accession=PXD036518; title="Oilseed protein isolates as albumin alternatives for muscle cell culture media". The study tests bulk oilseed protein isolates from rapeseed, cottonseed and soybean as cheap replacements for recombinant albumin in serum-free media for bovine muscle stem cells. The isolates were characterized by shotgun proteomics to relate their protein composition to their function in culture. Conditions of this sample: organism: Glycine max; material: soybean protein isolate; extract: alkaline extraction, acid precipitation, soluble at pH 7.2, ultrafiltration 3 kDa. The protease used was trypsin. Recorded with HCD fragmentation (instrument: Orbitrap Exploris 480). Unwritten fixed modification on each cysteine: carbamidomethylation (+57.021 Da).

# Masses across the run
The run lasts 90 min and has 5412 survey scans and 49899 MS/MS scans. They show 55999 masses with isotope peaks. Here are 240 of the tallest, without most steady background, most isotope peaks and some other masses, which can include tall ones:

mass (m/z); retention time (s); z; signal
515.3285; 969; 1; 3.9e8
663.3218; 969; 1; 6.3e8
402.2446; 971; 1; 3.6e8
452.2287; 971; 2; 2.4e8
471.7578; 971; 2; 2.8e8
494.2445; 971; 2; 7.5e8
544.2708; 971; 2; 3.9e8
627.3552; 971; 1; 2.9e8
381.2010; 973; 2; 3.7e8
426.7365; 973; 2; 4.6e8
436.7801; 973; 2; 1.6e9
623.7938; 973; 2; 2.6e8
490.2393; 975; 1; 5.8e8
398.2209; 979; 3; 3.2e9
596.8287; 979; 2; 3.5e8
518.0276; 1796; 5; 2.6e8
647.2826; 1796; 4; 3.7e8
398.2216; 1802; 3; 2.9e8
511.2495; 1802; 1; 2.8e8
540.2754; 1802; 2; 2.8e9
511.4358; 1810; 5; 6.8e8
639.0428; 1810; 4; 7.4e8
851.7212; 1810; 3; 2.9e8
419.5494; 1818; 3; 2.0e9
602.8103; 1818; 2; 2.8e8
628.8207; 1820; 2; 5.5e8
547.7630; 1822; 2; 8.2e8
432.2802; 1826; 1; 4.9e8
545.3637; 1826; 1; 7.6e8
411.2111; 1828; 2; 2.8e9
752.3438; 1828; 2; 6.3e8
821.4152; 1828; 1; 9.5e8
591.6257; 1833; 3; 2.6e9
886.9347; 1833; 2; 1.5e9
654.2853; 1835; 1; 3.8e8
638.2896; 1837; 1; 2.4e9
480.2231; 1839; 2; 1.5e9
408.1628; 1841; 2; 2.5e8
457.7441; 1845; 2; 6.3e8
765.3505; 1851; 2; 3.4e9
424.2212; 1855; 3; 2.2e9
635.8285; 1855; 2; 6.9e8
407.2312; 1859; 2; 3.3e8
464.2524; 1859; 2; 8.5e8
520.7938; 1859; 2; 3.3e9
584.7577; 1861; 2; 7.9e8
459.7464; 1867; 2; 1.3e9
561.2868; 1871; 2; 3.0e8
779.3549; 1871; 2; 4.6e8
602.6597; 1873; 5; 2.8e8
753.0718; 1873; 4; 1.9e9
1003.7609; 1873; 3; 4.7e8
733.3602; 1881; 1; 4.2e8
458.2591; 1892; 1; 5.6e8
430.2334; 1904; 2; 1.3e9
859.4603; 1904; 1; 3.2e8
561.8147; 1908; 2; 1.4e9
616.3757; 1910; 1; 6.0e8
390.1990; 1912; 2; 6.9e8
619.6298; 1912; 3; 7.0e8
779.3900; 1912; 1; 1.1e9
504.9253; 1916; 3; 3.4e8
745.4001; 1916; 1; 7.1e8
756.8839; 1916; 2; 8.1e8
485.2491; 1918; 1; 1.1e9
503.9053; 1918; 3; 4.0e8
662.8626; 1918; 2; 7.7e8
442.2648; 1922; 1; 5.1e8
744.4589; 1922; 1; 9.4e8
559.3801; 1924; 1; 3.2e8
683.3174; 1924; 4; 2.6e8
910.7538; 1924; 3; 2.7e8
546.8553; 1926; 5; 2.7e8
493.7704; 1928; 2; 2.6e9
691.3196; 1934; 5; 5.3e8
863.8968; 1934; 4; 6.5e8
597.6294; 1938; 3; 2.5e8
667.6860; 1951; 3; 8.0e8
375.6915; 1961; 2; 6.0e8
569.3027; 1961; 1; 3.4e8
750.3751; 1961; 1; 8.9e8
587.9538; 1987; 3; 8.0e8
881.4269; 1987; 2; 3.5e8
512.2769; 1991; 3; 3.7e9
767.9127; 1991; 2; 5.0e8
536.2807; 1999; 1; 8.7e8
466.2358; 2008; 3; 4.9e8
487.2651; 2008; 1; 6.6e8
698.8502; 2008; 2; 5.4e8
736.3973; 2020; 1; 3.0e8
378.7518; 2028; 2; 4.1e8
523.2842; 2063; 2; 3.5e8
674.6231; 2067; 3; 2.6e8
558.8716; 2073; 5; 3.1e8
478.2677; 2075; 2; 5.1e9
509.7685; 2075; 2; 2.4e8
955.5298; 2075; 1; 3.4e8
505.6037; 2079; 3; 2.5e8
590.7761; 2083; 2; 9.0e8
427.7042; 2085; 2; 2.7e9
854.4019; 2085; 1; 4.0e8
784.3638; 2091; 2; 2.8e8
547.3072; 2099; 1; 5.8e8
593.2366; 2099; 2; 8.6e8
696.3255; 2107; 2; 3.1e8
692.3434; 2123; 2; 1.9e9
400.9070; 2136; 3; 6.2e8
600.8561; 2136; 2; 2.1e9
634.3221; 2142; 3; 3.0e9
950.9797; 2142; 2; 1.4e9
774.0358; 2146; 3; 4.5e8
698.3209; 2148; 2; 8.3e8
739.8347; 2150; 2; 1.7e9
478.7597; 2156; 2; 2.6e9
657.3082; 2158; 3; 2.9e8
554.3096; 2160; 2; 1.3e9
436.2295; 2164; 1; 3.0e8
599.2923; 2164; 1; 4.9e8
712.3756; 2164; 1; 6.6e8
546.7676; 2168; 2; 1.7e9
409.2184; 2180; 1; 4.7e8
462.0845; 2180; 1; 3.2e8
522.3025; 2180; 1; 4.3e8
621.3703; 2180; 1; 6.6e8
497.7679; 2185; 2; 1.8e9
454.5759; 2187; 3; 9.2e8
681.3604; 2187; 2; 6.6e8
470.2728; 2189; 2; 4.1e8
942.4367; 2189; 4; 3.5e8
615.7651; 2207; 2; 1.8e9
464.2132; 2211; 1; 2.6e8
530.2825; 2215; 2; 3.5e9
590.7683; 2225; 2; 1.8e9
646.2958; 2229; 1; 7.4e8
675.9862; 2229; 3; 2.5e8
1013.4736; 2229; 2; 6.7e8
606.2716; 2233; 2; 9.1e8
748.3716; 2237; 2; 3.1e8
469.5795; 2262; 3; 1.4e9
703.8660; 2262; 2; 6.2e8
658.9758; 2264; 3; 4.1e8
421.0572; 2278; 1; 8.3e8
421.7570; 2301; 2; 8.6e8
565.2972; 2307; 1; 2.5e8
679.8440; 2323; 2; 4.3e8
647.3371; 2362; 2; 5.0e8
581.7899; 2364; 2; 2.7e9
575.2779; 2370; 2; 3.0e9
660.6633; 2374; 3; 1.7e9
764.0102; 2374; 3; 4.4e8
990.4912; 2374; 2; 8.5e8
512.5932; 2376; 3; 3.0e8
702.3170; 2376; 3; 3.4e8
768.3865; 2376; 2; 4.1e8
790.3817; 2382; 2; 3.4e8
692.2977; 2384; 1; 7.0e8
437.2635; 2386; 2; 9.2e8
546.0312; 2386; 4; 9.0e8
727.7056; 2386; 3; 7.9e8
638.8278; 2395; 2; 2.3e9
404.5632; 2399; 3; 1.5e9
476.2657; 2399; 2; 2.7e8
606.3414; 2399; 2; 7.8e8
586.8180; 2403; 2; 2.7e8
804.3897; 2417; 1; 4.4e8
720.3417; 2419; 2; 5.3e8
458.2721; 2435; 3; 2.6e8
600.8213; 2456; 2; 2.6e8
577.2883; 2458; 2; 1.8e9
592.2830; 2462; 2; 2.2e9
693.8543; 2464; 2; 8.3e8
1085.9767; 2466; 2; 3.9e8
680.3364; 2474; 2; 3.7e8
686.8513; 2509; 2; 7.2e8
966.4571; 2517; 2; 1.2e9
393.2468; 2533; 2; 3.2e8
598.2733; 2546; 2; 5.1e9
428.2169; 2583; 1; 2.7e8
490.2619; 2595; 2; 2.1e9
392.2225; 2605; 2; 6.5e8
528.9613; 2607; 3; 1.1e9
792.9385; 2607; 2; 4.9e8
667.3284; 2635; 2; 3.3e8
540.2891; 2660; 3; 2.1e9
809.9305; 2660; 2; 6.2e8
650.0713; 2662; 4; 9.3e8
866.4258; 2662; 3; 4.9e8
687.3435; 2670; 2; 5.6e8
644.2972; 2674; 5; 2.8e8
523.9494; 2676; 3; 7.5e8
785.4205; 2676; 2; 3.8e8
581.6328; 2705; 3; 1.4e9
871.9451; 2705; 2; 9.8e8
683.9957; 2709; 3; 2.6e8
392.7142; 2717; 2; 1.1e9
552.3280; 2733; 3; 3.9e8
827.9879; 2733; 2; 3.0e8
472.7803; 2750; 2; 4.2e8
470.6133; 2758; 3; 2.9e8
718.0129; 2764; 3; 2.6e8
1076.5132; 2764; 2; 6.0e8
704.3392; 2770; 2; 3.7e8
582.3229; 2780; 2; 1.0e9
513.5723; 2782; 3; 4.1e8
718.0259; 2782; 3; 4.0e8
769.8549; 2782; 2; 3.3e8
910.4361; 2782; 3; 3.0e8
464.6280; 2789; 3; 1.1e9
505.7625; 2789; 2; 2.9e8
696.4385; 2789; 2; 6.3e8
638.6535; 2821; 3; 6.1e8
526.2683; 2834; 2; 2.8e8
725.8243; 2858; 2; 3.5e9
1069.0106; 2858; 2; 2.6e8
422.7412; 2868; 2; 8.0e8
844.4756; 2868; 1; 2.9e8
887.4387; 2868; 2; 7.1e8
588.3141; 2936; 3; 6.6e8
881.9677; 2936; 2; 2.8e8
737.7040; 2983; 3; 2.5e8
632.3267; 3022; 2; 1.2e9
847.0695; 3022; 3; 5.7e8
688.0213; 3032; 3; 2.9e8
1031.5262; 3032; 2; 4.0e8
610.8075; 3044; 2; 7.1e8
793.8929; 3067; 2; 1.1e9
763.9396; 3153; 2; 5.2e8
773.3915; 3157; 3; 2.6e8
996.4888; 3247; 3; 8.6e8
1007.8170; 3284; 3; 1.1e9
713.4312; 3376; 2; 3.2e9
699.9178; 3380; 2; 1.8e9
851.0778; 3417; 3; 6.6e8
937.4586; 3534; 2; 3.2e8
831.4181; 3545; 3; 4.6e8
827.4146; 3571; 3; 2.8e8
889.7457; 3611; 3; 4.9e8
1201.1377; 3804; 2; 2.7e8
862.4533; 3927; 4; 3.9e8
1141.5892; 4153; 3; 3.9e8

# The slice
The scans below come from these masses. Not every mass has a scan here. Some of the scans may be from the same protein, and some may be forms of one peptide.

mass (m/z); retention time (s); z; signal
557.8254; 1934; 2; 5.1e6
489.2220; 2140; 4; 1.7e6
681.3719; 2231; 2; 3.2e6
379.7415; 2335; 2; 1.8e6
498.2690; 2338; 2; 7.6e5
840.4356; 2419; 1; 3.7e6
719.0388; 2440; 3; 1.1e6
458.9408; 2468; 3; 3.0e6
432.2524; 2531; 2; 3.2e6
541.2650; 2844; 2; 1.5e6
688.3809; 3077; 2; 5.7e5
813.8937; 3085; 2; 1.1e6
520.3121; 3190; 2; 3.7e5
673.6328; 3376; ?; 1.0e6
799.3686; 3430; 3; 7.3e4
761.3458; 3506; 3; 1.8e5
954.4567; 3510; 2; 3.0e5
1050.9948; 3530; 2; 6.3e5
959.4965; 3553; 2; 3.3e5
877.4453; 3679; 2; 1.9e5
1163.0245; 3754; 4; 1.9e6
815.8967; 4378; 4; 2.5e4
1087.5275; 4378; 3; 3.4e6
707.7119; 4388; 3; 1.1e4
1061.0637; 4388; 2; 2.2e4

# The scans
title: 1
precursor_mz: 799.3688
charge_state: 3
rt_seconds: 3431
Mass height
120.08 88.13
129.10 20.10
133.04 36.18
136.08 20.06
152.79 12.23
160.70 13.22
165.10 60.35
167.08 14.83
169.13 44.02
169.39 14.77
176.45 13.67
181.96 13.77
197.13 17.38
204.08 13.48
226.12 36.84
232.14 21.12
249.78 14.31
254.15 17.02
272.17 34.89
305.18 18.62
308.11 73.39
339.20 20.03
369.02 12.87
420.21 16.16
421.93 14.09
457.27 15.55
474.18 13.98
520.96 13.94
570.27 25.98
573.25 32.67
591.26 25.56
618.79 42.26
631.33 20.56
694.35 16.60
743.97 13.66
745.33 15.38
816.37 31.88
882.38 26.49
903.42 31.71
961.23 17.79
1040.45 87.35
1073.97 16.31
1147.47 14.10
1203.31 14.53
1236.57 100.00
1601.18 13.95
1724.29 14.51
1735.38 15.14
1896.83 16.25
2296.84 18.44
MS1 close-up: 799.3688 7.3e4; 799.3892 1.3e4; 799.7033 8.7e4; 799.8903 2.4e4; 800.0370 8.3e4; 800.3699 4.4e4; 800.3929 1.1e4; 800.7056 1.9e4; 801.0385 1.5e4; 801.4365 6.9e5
Assignments: 305.18 y3, 420.21 y4, 882.38 y8, 1040.45 y10, 570.27 y11^2+, 1236.57 y12, 618.79 y12^2+, 903.42 y18^2+, 308.11 b2, 591.26 b5, 745.33 b7, 816.37 b8, 129.10 y1-H2O, 474.18 b4-H2O, 573.25 b5-H2O, 169.13 internal VP-CO, 197.13 internal VP, 226.12 internal PGA, 254.15 internal VPG, 339.20 internal PGAL, 120.08 immonium F, 133.04 immonium C(cam)
Proposed peptide: FCPSVPGALCAPVGTFEDADGTK, probability 0.90

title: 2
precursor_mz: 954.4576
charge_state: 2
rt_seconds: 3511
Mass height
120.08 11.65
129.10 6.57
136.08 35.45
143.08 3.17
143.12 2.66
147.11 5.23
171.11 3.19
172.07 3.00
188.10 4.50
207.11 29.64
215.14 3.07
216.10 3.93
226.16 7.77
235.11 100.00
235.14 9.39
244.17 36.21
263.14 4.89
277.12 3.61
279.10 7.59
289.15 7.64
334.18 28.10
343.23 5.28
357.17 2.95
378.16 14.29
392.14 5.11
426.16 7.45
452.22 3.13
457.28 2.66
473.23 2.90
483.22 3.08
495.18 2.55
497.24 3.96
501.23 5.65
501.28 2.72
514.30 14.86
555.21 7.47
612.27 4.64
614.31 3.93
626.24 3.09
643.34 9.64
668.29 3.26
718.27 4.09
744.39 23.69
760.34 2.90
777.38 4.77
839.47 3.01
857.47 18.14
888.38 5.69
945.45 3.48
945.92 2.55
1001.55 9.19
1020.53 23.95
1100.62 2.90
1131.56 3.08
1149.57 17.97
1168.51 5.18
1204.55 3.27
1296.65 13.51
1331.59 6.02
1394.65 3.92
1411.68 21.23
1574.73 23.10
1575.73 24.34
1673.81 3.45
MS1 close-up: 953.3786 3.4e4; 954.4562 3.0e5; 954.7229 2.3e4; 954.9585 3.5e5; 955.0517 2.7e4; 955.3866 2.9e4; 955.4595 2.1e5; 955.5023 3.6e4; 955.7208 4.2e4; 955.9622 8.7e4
Assignments: 147.11 y1, 244.17 y2, 343.23 y3, 457.28 y4, 514.30 y5, 643.34 y6, 744.39 y7, 857.47 y8, 1020.53 y9, 1149.57 y10, 1296.65 y11, 1411.68 y12, 1574.73 y13, 1673.81 y14, 235.11 b2, 334.18 b3, 497.24 b4, 612.27 b5, 888.38 b7, 129.10 y1-H2O, 226.16 y2-H2O, 1131.56 y10-H2O, 1394.65 y12-NH3, 207.11 a2, 945.45 precursor-H2O^2+, 143.12 internal AV-CO, 171.11 internal AV, 172.07 internal GN, 215.14 internal LT, 235.14 internal VY-CO, 263.14 internal VY, 277.12 internal FE, 279.10 internal YD, 378.16 internal VYD, 392.14 internal DFE, 426.16 internal YDF, 555.21 internal YDFE, 120.08 immonium F, 136.08 immonium Y, 1575.73 y13 iso1
Proposed peptide: YAVYDFEYLTEGNVPK, probability 0.99

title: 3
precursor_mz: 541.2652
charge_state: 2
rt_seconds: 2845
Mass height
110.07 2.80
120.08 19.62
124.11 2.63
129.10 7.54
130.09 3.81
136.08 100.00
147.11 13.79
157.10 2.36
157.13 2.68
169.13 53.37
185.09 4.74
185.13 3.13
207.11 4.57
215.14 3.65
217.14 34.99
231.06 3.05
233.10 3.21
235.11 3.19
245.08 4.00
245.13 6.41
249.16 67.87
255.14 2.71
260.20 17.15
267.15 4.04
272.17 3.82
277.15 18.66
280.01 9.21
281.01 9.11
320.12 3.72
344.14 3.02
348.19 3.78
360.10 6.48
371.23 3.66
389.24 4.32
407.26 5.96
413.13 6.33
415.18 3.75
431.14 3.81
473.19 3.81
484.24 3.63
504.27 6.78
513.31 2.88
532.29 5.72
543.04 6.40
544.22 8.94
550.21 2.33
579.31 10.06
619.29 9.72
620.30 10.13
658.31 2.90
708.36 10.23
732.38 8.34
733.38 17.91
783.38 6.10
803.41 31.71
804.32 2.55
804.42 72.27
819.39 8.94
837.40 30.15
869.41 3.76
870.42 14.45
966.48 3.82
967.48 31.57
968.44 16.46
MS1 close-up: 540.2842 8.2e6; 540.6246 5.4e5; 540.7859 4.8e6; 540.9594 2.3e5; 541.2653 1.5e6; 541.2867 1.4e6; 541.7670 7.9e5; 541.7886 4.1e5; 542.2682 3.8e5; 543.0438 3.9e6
Assignments: 147.11 y1, 260.20 y2, 407.26 y3, 579.31 y5, 708.36 y6, 837.40 y7, 968.44 y8, 245.13 b2, 129.10 y1-H2O, 130.09 y1-NH3, 819.39 y7-H2O, 804.32 b7-H2O, 217.14 a2, 320.12 internal GDF, 431.14 internal EEGD, 120.08 immonium F
Proposed peptide: LMEEGDFLK, probability 0.99
Probable second peptide in the scan: LYALDDELK (2+, m/z 540.28): 277.15 b2, 348.19 b3, 389.24 y3, 504.27 y4, 619.29 y5, 732.38 y6, 803.41 y7, 966.48 y8

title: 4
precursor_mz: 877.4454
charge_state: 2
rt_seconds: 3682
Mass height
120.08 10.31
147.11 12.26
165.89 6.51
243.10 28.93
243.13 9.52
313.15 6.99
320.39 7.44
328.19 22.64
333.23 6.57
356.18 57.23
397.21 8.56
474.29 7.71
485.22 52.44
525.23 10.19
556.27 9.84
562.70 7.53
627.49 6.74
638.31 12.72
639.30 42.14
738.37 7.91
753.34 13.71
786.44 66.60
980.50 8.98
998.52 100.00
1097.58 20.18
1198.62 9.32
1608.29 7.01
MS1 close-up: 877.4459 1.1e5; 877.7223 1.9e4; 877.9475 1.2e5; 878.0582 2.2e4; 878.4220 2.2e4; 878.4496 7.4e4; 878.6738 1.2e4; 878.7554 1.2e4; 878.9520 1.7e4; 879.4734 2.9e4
Assignments: 147.11 y1, 474.29 y4, 786.44 y7, 998.52 y9, 1097.58 y10, 1198.62 y11, 243.10 b2, 356.18 b3, 485.22 b4, 556.27 b5, 980.50 y9-H2O, 639.30 b6-H2O, 738.37 b7-H2O, 328.19 a3, 243.13 internal EI, 313.15 internal PSQ, 525.23 internal PDPSQ, 638.31 internal PDPSQI
Proposed peptide: [+42.0106]-AEIEATVPDPSQIDVK, probability 0.99

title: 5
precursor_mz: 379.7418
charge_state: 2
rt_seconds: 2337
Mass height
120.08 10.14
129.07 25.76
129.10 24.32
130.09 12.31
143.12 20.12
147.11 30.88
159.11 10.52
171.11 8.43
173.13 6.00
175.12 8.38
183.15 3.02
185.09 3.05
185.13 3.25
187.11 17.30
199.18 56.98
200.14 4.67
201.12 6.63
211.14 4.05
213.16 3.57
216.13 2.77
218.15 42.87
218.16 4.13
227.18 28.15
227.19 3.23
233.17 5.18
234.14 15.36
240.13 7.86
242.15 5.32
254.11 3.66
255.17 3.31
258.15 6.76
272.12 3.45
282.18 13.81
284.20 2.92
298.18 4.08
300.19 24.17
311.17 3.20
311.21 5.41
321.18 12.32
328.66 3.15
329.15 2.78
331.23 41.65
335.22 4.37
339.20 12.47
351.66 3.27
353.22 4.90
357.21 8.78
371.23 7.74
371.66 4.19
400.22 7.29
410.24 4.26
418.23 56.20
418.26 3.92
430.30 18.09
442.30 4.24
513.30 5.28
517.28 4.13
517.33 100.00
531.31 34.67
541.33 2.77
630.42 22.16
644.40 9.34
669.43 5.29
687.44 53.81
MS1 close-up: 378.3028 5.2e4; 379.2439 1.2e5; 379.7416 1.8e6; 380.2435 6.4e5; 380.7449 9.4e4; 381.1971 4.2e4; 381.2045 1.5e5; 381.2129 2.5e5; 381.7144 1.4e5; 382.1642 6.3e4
Assignments: 147.11 y1, 218.15 y2, 331.23 y3, 430.30 y4, 517.33 y5, 630.42 y6, 687.44 y7, 129.07 b2, 242.15 b3, 541.33 b6, 129.10 y1-H2O, 130.09 y1-NH3, 200.14 y2-H2O, 201.12 y2-NH3, 669.43 y7-H2O, 335.22 y7-H2O^2+, 311.17 b4-H2O, 410.24 b5-H2O, 371.23 precursor-NH3^2+, 143.12 internal GL-CO, 159.11 internal SV-CO, 171.11 internal GL, 185.13 internal LA, 187.11 internal SV, 213.16 internal VL, 240.13 internal GLS-H2O, 258.15 internal GLS, 282.18 internal LSV-H2O, 284.20 internal VLA, 300.19 internal LSV, 357.21 internal GLSV
Proposed peptide: AGLSVLAK, probability 0.99

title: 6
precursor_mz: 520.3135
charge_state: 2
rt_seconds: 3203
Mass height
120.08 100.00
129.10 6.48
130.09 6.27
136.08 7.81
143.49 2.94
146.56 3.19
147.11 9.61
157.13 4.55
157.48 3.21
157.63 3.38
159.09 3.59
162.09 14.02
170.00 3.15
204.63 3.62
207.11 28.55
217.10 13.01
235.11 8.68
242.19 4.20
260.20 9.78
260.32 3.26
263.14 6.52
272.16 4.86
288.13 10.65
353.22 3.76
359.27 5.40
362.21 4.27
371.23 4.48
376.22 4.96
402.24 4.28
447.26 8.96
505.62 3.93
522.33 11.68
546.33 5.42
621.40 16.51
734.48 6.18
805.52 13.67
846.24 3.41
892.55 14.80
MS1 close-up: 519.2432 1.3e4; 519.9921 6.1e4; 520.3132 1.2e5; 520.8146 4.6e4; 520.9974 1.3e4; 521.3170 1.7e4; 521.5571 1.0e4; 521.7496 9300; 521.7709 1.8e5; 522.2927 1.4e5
Assignments: 147.11 y1, 260.20 y2, 359.27 y3, 522.33 y4, 621.40 y5, 734.48 y6, 805.52 y7, 892.55 y8, 235.11 b2, 129.10 y1-H2O, 130.09 y1-NH3, 242.19 y2-H2O, 217.10 b2-H2O, 288.13 b3-H2O, 207.11 a2, 263.14 internal VY, 272.16 internal SAI, 362.21 internal VYV, 371.23 internal SAIV, 376.22 internal IVY, 447.26 internal AIVY, 120.08 immonium F, 136.08 immonium Y
Proposed peptide: FSAIVYVLK, probability 0.99

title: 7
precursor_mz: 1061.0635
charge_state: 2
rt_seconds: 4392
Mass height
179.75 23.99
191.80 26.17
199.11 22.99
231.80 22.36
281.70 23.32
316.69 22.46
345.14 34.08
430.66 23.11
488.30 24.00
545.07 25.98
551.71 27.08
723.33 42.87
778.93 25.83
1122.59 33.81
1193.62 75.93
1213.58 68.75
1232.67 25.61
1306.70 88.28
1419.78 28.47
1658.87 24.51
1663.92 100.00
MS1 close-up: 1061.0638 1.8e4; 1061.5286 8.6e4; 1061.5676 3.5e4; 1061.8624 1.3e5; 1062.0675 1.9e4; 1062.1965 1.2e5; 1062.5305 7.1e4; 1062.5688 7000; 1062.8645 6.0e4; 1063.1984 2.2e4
Assignments: 1122.59 y10, 1193.62 y11, 1306.70 y12, 1419.78 y13, 1663.92 y15, 345.14 b3
Proposed peptide: QTDLPFLLAVEDVFSITGR, probability 0.90

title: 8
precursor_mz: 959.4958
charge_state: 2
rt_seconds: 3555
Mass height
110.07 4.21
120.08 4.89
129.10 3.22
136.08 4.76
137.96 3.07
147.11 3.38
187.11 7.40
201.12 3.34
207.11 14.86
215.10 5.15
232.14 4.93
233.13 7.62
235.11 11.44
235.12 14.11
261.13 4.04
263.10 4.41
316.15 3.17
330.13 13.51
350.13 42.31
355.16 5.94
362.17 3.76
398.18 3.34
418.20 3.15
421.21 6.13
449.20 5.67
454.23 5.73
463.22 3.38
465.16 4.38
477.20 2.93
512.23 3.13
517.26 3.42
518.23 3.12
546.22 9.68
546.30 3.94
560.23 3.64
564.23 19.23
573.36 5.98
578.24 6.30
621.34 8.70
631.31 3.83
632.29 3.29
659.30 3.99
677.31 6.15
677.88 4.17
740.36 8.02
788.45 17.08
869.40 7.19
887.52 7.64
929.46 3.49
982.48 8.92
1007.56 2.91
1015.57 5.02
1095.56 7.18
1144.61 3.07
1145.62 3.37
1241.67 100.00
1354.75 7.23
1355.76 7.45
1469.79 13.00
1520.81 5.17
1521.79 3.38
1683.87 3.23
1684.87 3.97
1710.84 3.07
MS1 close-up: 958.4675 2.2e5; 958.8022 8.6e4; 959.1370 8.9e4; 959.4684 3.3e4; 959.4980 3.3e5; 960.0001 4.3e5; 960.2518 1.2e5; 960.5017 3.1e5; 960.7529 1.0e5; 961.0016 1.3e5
Assignments: 147.11 y1, 573.36 y5, 788.45 y7, 887.52 y8, 1015.57 y9, 1144.61 y10, 1241.67 y11, 621.34 y11^2+, 1354.75 y12, 677.88 y12^2+, 1469.79 y13, 1683.87 y15, 235.11 b2, 350.13 b3, 449.20 b4, 564.23 b5, 677.31 b6, 129.10 y1-H2O, 546.22 b5-H2O, 659.30 b6-H2O, 207.11 a2, 421.21 a4, 187.11 internal VS, 215.10 internal DV, 263.10 internal FD, 330.13 internal DVD, 355.16 internal PEQ, 362.17 internal FDV, 454.23 internal PEQV, 477.20 internal FDVD, 120.08 immonium F, 1145.62 y10 iso1, 1355.76 y12 iso1, 1684.87 y15 iso1
Proposed peptide: SFDVDLPEQVSQAELIK, probability 0.99

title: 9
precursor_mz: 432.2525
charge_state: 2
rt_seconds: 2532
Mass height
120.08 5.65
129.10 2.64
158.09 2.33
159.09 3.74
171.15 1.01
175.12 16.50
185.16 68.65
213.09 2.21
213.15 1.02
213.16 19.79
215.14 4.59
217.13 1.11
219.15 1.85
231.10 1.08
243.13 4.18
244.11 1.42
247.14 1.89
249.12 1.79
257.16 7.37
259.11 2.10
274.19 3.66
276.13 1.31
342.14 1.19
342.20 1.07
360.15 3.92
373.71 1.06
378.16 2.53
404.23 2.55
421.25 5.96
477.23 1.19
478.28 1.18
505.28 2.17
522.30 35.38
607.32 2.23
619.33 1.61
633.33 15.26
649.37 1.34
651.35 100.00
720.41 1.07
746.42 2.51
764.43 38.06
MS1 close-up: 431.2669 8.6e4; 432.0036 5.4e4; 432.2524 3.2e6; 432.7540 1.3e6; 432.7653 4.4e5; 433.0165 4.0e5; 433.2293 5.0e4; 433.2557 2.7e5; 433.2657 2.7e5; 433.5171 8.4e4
Assignments: 175.12 y1, 274.19 y2, 421.25 y3, 522.30 y4, 651.35 y5, 764.43 y6, 213.16 b2, 342.20 b3, 158.09 y1-NH3, 257.16 y2-NH3, 404.23 y3-NH3, 505.28 y4-NH3, 633.33 y5-H2O, 746.42 y6-H2O, 373.71 y6-H2O^2+, 185.16 a2, 213.09 internal ET-H2O, 215.14 internal LE-CO, 219.15 internal FV-CO, 231.10 internal ET, 243.13 internal LE, 247.14 internal FV, 249.12 internal TF, 360.15 internal ETF-H2O, 378.16 internal ETF, 477.23 internal ETFV, 120.08 immonium F
Proposed peptide: VLETFVR, probability 0.99

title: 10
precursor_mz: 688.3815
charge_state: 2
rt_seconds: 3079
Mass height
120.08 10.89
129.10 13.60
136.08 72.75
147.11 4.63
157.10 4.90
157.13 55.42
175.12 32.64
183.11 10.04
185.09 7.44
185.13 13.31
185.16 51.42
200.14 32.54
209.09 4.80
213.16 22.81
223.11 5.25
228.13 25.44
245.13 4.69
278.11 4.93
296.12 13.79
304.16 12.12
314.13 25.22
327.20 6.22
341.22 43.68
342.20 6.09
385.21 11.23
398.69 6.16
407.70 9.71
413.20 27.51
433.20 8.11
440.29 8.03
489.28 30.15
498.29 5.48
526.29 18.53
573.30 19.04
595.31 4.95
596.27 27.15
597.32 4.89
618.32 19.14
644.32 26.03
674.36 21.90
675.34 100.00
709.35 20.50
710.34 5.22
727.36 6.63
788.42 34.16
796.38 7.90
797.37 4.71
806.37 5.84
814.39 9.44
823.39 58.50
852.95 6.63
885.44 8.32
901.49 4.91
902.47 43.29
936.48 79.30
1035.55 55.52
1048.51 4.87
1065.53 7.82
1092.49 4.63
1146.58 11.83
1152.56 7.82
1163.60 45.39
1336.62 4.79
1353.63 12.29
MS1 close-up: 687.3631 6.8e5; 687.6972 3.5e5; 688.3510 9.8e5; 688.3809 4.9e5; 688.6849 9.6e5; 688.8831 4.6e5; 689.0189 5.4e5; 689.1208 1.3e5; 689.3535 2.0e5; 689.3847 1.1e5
Assignments: 175.12 y1, 304.16 y2, 433.20 y3, 596.27 y4, 709.35 y5, 823.39 y6, 936.48 y7, 1035.55 y8, 1163.60 y9, 213.16 b2, 341.22 b3, 440.29 b4, 806.37 y6-NH3, 1146.58 y9-NH3, 573.30 y9-H2O^2+, 185.16 a2, 200.14 internal VQ-CO, 228.13 internal VQ, 327.20 internal VQV, 136.08 immonium Y
Proposed peptide: LVQVLNIYEER, probability 0.99

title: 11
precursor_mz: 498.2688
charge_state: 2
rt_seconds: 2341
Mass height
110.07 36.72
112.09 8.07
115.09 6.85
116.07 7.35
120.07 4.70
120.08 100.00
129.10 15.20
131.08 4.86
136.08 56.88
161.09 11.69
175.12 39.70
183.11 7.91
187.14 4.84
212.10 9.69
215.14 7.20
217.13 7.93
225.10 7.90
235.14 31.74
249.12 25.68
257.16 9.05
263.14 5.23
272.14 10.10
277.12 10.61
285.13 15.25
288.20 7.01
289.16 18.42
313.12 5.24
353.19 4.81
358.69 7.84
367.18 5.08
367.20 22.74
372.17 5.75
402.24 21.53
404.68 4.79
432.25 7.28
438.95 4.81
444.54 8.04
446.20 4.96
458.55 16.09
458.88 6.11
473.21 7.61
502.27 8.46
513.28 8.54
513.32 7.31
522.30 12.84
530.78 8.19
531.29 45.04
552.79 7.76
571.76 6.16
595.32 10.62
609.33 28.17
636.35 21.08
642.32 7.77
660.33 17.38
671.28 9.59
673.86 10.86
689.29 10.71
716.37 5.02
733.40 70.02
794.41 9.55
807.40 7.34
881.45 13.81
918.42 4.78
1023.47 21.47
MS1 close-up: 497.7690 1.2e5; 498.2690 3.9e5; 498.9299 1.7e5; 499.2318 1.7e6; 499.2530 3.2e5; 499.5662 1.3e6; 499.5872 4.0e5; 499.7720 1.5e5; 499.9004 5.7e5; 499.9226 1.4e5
Assignments: 175.12 y1, 288.20 y2, 522.30 y4, 636.35 y5, 733.40 y6, 367.20 y6^2+, 263.14 b2, 716.37 y6-NH3, 358.69 y6-NH3^2+, 235.14 a2, 446.20 internal YPNA, 112.09 immonium R-NH3, 136.08 immonium Y
Proposed peptide: VYPNAYIR, probability 0.85

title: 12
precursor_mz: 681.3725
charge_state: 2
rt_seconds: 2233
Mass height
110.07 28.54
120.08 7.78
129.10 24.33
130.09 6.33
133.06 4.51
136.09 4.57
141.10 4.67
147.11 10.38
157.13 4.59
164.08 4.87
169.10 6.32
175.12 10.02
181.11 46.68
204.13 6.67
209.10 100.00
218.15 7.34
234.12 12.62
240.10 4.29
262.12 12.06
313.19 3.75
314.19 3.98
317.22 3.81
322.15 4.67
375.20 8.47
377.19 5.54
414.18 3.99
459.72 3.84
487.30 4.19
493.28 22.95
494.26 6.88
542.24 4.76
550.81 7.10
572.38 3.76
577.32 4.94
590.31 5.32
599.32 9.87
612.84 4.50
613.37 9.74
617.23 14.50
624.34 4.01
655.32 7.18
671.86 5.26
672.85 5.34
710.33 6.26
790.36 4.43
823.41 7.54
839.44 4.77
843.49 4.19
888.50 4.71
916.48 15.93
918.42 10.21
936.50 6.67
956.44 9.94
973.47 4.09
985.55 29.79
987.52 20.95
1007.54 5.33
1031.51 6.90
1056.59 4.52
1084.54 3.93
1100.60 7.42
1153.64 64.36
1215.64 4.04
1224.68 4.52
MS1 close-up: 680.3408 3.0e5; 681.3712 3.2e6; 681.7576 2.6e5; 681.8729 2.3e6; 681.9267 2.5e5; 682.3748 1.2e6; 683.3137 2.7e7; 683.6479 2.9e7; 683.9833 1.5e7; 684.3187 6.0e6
Assignments: 147.11 y1, 218.15 y2, 572.38 y5, 888.50 y8, 985.55 y9, 493.28 y9^2+, 1056.59 y10, 1153.64 y11, 577.32 y11^2+, 1224.68 y12, 612.84 y12^2+, 209.10 b2, 377.19 b4, 790.36 b8, 918.42 b9, 459.72 b9^2+, 1031.51 b10, 1215.64 b12, 129.10 y1-H2O, 130.09 y1-NH3, 599.32 b12-H2O^2+, 181.11 a2, 672.85 precursor-NH3^2+, 141.10 internal AP-CO, 169.10 internal AP, 414.18 internal PCGV, 542.24 internal PCGVQ, 655.32 internal PCGVQI, 110.07 immonium H
Proposed peptide: HAPAPCGVQILAK, probability 0.99
Probable second peptide in the scan: NFLAGEKDNVVR (2+, m/z 681.36): 175.12 y1, 262.12 b2, 375.20 b3, 487.30 y4, 916.48 y8, 987.52 y9, 1100.60 y10

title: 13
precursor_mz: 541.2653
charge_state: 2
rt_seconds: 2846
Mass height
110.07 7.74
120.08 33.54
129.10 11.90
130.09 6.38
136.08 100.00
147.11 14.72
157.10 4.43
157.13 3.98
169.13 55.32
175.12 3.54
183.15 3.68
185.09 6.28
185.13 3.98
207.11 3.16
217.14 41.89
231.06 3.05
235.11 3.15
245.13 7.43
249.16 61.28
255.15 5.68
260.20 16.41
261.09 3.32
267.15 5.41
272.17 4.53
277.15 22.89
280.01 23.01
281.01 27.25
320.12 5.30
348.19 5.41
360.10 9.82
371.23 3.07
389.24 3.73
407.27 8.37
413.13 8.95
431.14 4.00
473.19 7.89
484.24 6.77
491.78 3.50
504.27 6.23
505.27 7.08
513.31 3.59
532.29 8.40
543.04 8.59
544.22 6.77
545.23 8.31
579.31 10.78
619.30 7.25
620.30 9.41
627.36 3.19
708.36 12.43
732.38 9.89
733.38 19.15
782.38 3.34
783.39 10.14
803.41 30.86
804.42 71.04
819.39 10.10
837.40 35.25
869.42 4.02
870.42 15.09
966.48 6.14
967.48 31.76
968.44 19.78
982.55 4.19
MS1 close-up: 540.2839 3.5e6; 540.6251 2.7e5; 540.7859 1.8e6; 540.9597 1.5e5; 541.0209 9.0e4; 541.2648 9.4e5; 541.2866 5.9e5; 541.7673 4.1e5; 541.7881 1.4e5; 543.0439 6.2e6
The same precursor as scan 3 and at about the same time. Recurring here: scan 3's b2, y1, y2, y3, y5, y6, y7 and y8.
Assignments: 147.11 y1, 260.20 y2, 407.27 y3, 579.31 y5, 708.36 y6, 837.40 y7, 968.44 y8, 245.13 b2, 129.10 y1-H2O, 130.09 y1-NH3, 505.27 y4-NH3, 819.39 y7-H2O, 217.14 a2, 320.12 internal GDF, 431.14 internal EEGD, 120.08 immonium F
Proposed peptide: LMEEGDFLK, probability 0.99
Probable second peptide in the scan: LYALDDELK (2+, m/z 540.28): 277.15 b2, 348.19 b3, 389.24 y3, 504.27 y4, 732.38 y6, 803.41 y7, 966.48 y8

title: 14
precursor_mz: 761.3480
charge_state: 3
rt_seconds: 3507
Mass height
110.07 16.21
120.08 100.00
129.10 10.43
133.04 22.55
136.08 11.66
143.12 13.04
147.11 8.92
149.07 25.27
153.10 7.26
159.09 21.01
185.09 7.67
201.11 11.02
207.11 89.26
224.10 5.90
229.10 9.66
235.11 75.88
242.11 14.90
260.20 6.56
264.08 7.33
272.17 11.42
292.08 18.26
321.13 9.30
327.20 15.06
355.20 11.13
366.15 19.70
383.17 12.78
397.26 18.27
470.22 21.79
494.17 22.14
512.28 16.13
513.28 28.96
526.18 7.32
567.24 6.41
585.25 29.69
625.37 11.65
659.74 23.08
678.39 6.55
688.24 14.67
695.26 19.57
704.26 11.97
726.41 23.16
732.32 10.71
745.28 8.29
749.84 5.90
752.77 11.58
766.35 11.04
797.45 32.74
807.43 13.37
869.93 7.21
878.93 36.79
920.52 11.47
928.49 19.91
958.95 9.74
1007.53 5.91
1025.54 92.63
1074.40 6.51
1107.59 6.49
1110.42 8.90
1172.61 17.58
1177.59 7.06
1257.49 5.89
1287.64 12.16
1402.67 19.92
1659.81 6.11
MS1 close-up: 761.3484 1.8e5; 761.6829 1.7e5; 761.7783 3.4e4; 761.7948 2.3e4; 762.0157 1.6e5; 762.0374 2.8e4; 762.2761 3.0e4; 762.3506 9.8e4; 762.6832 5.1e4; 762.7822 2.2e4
Assignments: 147.11 y1, 260.20 y2, 397.26 y3, 512.28 y4, 625.37 y5, 726.41 y6, 797.45 y7, 928.49 y8, 1025.54 y9, 513.28 y9^2+, 1172.61 y10, 1287.64 y11, 1402.67 y12, 1659.81 y15, 878.93 y16^2+, 958.95 y17^2+, 235.11 b2, 366.15 b3, 526.18 b4, 1110.42 b10, 1257.49 b11, 129.10 y1-H2O, 355.20 y6-NH3^2+, 1007.53 y9-H2O, 869.93 y16-H2O^2+, 207.11 a2, 185.09 internal PS, 201.11 internal PM-CO, 224.10 internal PSG-H2O, 229.10 internal PM, 242.11 internal PSG, 264.08 internal MC-CO, 292.08 internal MC, 470.22 internal PSGID, 585.25 internal PSGIDD, 110.07 immonium H, 120.08 immonium F, 133.04 immonium C(cam)
Proposed peptide: SFMCPSGIDDFPMATIDHIK, probability 0.99

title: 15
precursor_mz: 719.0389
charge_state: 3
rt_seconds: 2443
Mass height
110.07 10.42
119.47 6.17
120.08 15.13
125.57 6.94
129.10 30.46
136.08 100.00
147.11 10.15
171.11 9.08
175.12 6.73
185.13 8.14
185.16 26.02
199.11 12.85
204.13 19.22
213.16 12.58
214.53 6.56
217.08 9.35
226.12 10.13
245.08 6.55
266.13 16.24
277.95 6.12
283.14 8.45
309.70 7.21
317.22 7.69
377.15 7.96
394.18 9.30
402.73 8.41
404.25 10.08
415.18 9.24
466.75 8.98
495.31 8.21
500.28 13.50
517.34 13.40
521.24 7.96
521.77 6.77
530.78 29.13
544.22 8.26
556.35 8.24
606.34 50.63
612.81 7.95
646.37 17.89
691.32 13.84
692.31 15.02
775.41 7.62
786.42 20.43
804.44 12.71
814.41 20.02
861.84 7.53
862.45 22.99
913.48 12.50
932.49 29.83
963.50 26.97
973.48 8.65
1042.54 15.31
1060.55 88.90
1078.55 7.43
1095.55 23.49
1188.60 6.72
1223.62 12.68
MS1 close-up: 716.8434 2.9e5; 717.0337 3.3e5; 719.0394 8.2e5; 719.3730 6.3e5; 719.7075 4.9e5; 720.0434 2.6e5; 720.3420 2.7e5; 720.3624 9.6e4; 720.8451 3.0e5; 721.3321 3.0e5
Assignments: 147.11 y1, 204.13 y2, 317.22 y3, 404.25 y4, 517.34 y5, 646.37 y6, 775.41 y7, 862.45 y8, 963.50 y9, 1060.55 y10, 530.78 y10^2+, 1223.62 y11, 213.16 b2, 606.34 b5, 804.44 b7, 402.73 b7^2+, 932.49 b8, 466.75 b8^2+, 1095.55 b9, 129.10 y1-H2O, 1042.54 y10-H2O, 521.77 y10-H2O^2+, 786.42 b7-H2O, 185.16 a2, 171.11 internal IG, 199.11 internal PT, 217.08 internal SE, 226.12 internal QP, 266.13 internal QH, 394.18 internal QHQ, 415.18 internal PTSE, 544.22 internal PTSEE, 110.07 immonium H, 136.08 immonium Y
Proposed peptide: LVQHQPTQYPTSEELSIGK, probability 0.99

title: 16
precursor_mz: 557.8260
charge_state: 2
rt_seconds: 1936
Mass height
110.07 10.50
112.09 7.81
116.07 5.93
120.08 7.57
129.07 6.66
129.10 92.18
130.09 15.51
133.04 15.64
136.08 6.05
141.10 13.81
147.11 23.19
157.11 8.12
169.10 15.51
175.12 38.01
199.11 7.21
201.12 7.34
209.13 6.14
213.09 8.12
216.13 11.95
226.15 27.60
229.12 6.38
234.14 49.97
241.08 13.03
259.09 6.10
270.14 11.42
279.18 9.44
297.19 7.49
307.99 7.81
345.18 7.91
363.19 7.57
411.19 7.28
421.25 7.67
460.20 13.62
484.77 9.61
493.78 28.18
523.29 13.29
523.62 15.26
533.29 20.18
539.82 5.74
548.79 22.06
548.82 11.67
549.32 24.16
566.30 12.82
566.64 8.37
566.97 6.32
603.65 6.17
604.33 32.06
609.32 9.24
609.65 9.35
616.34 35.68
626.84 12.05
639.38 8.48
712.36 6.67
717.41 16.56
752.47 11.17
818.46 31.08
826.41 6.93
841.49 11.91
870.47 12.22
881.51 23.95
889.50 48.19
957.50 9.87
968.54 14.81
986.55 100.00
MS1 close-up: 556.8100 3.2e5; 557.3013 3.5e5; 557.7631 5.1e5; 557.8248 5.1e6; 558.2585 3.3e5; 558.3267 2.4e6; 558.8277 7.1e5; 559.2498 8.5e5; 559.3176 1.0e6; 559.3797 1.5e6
Assignments: 147.11 y1, 234.14 y2, 363.19 y3, 533.29 y5, 604.33 y6, 717.41 y7, 818.46 y8, 889.50 y9, 986.55 y10, 493.78 y10^2+, 226.15 b2, 297.19 b3, 639.38 b7, 752.47 b8, 881.51 b9, 968.54 b10, 484.77 b10^2+, 129.10 y1-H2O, 130.09 y1-NH3, 216.13 y2-H2O, 345.18 y3-H2O, 209.13 b2-NH3, 279.18 b3-H2O, 548.82 precursor-H2O^2+, 129.07 internal AG, 141.10 internal PA-CO, 169.10 internal PA, 270.14 internal PAT
Proposed peptide: KPATLAGLESK, probability 0.99

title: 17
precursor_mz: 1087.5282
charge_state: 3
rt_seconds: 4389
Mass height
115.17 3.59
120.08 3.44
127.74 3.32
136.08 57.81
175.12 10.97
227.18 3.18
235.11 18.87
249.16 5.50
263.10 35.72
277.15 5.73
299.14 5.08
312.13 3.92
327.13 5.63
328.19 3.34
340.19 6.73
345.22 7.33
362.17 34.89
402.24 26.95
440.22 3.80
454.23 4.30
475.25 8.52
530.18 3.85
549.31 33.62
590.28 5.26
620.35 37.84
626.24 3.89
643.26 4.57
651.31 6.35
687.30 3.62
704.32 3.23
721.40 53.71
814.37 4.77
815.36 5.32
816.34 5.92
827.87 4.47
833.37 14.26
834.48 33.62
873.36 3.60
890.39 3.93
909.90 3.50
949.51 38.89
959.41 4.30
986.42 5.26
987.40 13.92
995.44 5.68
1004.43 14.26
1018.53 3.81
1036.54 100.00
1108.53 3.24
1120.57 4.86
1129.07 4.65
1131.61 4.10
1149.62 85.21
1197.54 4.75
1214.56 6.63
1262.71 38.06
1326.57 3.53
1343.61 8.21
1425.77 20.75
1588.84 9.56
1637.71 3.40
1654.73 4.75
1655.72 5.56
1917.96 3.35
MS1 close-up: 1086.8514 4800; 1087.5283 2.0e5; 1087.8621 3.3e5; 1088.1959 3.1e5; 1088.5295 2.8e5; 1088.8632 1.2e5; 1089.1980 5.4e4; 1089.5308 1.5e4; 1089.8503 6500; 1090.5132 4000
Assignments: 175.12 y1, 345.22 y3, 402.24 y4, 549.31 y5, 620.35 y6, 721.40 y7, 834.48 y8, 949.51 y9, 475.25 y9^2+, 1036.54 y10, 1149.62 y11, 1262.71 y12, 1425.77 y13, 1588.84 y14, 1917.96 y18, 1343.61 b12, 1018.53 y10-H2O, 1131.61 y11-H2O, 1326.57 b12-NH3, 1654.73 b16-H2O, 1655.72 b16-NH3, 227.18 internal IL, 249.16 internal YI-CO, 277.15 internal YI, 299.14 internal YY-CO, 327.13 internal YY, 328.19 internal VLD, 440.22 internal YYI, 120.08 immonium F, 136.08 immonium Y
Proposed peptide: [+42.0106]-DFVLDNEGNPLSNGGTYYILSDITAFGGIR, probability 0.90

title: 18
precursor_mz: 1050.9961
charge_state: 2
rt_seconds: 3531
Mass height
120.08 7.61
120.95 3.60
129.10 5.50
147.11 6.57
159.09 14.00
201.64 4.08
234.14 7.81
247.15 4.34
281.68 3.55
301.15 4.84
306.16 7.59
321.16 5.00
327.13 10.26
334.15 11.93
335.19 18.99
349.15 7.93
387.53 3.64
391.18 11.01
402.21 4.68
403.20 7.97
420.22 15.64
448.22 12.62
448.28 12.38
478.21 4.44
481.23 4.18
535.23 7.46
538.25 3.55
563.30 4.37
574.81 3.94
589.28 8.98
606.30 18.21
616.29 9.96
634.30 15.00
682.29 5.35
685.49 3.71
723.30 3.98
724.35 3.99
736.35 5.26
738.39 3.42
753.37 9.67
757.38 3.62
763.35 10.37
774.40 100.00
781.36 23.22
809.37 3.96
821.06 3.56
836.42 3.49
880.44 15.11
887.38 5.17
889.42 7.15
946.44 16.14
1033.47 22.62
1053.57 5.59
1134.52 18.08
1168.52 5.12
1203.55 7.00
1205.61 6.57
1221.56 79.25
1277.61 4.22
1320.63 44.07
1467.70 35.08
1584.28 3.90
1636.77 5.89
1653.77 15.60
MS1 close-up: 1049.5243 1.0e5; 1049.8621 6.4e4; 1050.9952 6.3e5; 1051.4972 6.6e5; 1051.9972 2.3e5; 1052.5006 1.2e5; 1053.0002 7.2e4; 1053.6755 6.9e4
Assignments: 147.11 y1, 234.14 y2, 335.19 y3, 448.28 y4, 563.30 y5, 774.40 y7, 889.42 y8, 946.44 y9, 1033.47 y10, 1134.52 y11, 1221.56 y12, 1320.63 y13, 1467.70 y14, 1653.77 y15, 301.15 b4, 448.22 b5, 634.30 b6, 781.36 b7, 880.44 b8, 757.38 y7-NH3, 1203.55 y12-H2O, 616.29 b6-H2O, 763.35 b7-H2O, 129.10 a2, 420.22 a5, 606.30 a6, 753.37 a7, 247.15 internal FV, 306.16 internal FW-CO, 327.13 internal DPN, 334.15 internal FW, 349.15 internal GSGF, 391.18 internal GFW, 478.21 internal SGFW, 481.23 internal FWF, 538.25 internal GFWF, 120.08 immonium F, 159.09 immonium W
Proposed peptide: VGSGFWFVSTSGDPNDITSK, probability 0.99

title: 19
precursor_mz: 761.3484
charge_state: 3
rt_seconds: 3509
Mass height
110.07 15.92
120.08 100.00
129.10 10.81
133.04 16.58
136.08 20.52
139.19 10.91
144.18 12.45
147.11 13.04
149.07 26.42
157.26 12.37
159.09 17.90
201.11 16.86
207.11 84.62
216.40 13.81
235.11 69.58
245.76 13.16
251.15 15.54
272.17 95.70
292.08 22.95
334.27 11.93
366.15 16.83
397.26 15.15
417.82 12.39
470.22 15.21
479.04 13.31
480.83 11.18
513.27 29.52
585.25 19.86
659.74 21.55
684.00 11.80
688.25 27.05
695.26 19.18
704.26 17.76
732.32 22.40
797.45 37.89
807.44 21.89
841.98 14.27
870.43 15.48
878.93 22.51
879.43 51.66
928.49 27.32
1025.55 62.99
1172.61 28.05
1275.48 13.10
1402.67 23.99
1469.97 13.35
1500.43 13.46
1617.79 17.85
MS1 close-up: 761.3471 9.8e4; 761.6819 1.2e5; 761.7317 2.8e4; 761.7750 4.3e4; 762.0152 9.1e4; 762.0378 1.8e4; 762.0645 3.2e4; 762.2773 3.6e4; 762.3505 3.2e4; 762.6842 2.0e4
The same precursor as scan 14 and at about the same time. The peaks in common include scan 14's y3, y7, y8, y9, y9^2+, y10, y12 and y16^2+.
Assignments: 147.11 y1, 397.26 y3, 797.45 y7, 928.49 y8, 1025.55 y9, 513.27 y9^2+, 1172.61 y10, 1402.67 y12, 878.93 y16^2+, 235.11 b2, 366.15 b3, 129.10 y1-H2O, 207.11 a2, 251.15 internal HI, 292.08 internal MC, 470.22 internal PSGID, 585.25 internal PSGIDD, 110.07 immonium H, 120.08 immonium F, 133.04 immonium C(cam)
Proposed peptide: SFMCPSGIDDFPMATIDHIK, probability 0.99

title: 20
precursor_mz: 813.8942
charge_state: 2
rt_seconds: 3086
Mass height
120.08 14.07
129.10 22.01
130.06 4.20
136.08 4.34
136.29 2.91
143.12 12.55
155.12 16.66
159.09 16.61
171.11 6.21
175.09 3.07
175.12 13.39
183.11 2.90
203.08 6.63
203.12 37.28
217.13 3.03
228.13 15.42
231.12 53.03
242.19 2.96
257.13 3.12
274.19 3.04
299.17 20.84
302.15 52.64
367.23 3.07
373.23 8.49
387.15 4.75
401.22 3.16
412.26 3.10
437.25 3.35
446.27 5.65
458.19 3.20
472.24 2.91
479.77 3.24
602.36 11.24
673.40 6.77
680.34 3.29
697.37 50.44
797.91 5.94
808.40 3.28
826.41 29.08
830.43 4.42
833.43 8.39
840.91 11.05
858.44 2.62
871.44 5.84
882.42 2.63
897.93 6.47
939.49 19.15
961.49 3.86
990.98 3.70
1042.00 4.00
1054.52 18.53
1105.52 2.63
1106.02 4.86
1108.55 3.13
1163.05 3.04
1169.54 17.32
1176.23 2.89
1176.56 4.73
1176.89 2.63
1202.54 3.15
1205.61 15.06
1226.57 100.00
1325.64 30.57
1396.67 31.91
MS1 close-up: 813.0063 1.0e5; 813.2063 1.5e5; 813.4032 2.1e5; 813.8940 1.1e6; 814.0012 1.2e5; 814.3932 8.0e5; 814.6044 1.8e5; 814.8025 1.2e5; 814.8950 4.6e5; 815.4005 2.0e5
Assignments: 175.12 y1, 274.19 y2, 437.25 y3, 697.37 y5, 826.41 y6, 939.49 y7, 1054.52 y8, 1169.54 y9, 1226.57 y10, 1325.64 y11, 1396.67 y12, 231.12 b2, 302.15 b3, 401.22 b4, 680.34 y5-NH3, 808.40 y6-H2O, 203.12 a2, 373.23 a4, 143.12 internal AV-CO, 171.11 internal AV, 175.09 internal MA-CO, 203.08 internal MA, 228.13 internal AVG, 387.15 internal VGDD, 136.08 immonium Y
Proposed peptide: VMAVGDDIEPYYVR, probability 0.99

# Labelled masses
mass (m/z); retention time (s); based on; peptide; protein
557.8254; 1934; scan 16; KPATLAGLESK; allantoinase (I1M261)
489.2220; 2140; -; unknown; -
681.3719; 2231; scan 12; HAPAPCGVQILAK; allantoinase (I1M261)
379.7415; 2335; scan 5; AGLSVLAK; allantoinase (I1M261)
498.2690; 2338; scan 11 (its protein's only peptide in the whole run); VYPNAYIR; Ribulose bisphosphate carboxylase small subunit, chloroplastic (I1LVQ6) (rests on one peptide)
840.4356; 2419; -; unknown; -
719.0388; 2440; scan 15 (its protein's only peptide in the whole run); LVQHQPTQYPTSEELSIGK; small monomeric GTPase (A0A0R0F2E8) (rests on one peptide)
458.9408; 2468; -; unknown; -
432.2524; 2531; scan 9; VLETFVR; allantoinase (I1M261)
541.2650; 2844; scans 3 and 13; LMEEGDFLK; allantoinase (I1M261)
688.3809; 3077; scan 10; LVQVLNIYEER; GSTF10
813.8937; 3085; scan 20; VMAVGDDIEPYYVR; KTI-3
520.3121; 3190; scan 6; FSAIVYVLK; TUFA (or a close relative)
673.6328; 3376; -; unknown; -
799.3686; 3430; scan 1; FCPSVPGALCAPVGTFEDADGTK; KTI-3
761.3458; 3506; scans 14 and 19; SFMCPSGIDDFPMATIDHIK; allantoinase (I1M261)
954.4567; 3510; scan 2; YAVYDFEYLTEGNVPK; ADF-H domain-containing protein (K7LBC4)
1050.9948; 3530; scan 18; VGSGFWFVSTSGDPNDITSK; KTI-3
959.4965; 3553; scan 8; SFDVDLPEQVSQAELIK; Uncharacterized protein (C6TMV9)
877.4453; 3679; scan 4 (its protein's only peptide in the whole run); [+42.0106]-AEIEATVPDPSQIDVK; Small ribosomal subunit protein uS7 domain-containing protein (I1L2H4) (rests on one peptide)
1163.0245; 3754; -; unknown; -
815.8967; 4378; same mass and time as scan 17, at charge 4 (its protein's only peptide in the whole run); [+42.0106]-DFVLDNEGNPLSNGGTYYILSDITAFGGIR; Trypsin inhibitor B (P01071) (rests on one peptide)
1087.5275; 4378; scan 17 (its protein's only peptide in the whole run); [+42.0106]-DFVLDNEGNPLSNGGTYYILSDITAFGGIR; Trypsin inhibitor B (P01071) (rests on one peptide)
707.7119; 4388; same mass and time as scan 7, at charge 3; QTDLPFLLAVEDVFSITGR; TUFA
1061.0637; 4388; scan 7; QTDLPFLLAVEDVFSITGR; TUFA

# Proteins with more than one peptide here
- Scans 1, 18 and 20: 3 peptides of Putative Kunitz trypsin protease inhibitor (KTI-3, B1ACD3). These scans cover residues 122-141 and 160-196 of its 214 residues.
- Scans 3, 5, 9, 12, 13, 14, 16 and 19: 6 peptides of allantoinase (LOC100810258, I1M261). These scans cover residues 201-228, 384-392, 428-438, 485-491 and 501-513 of its 513 residues.
- Scans 6 and 7: 2 peptides of Elongation factor Tu, chloroplastic (TUFA, Q43467). These scans cover residues 286-304 and 385-393 of its 479 residues. 1 of the peptides could also come from a close relative.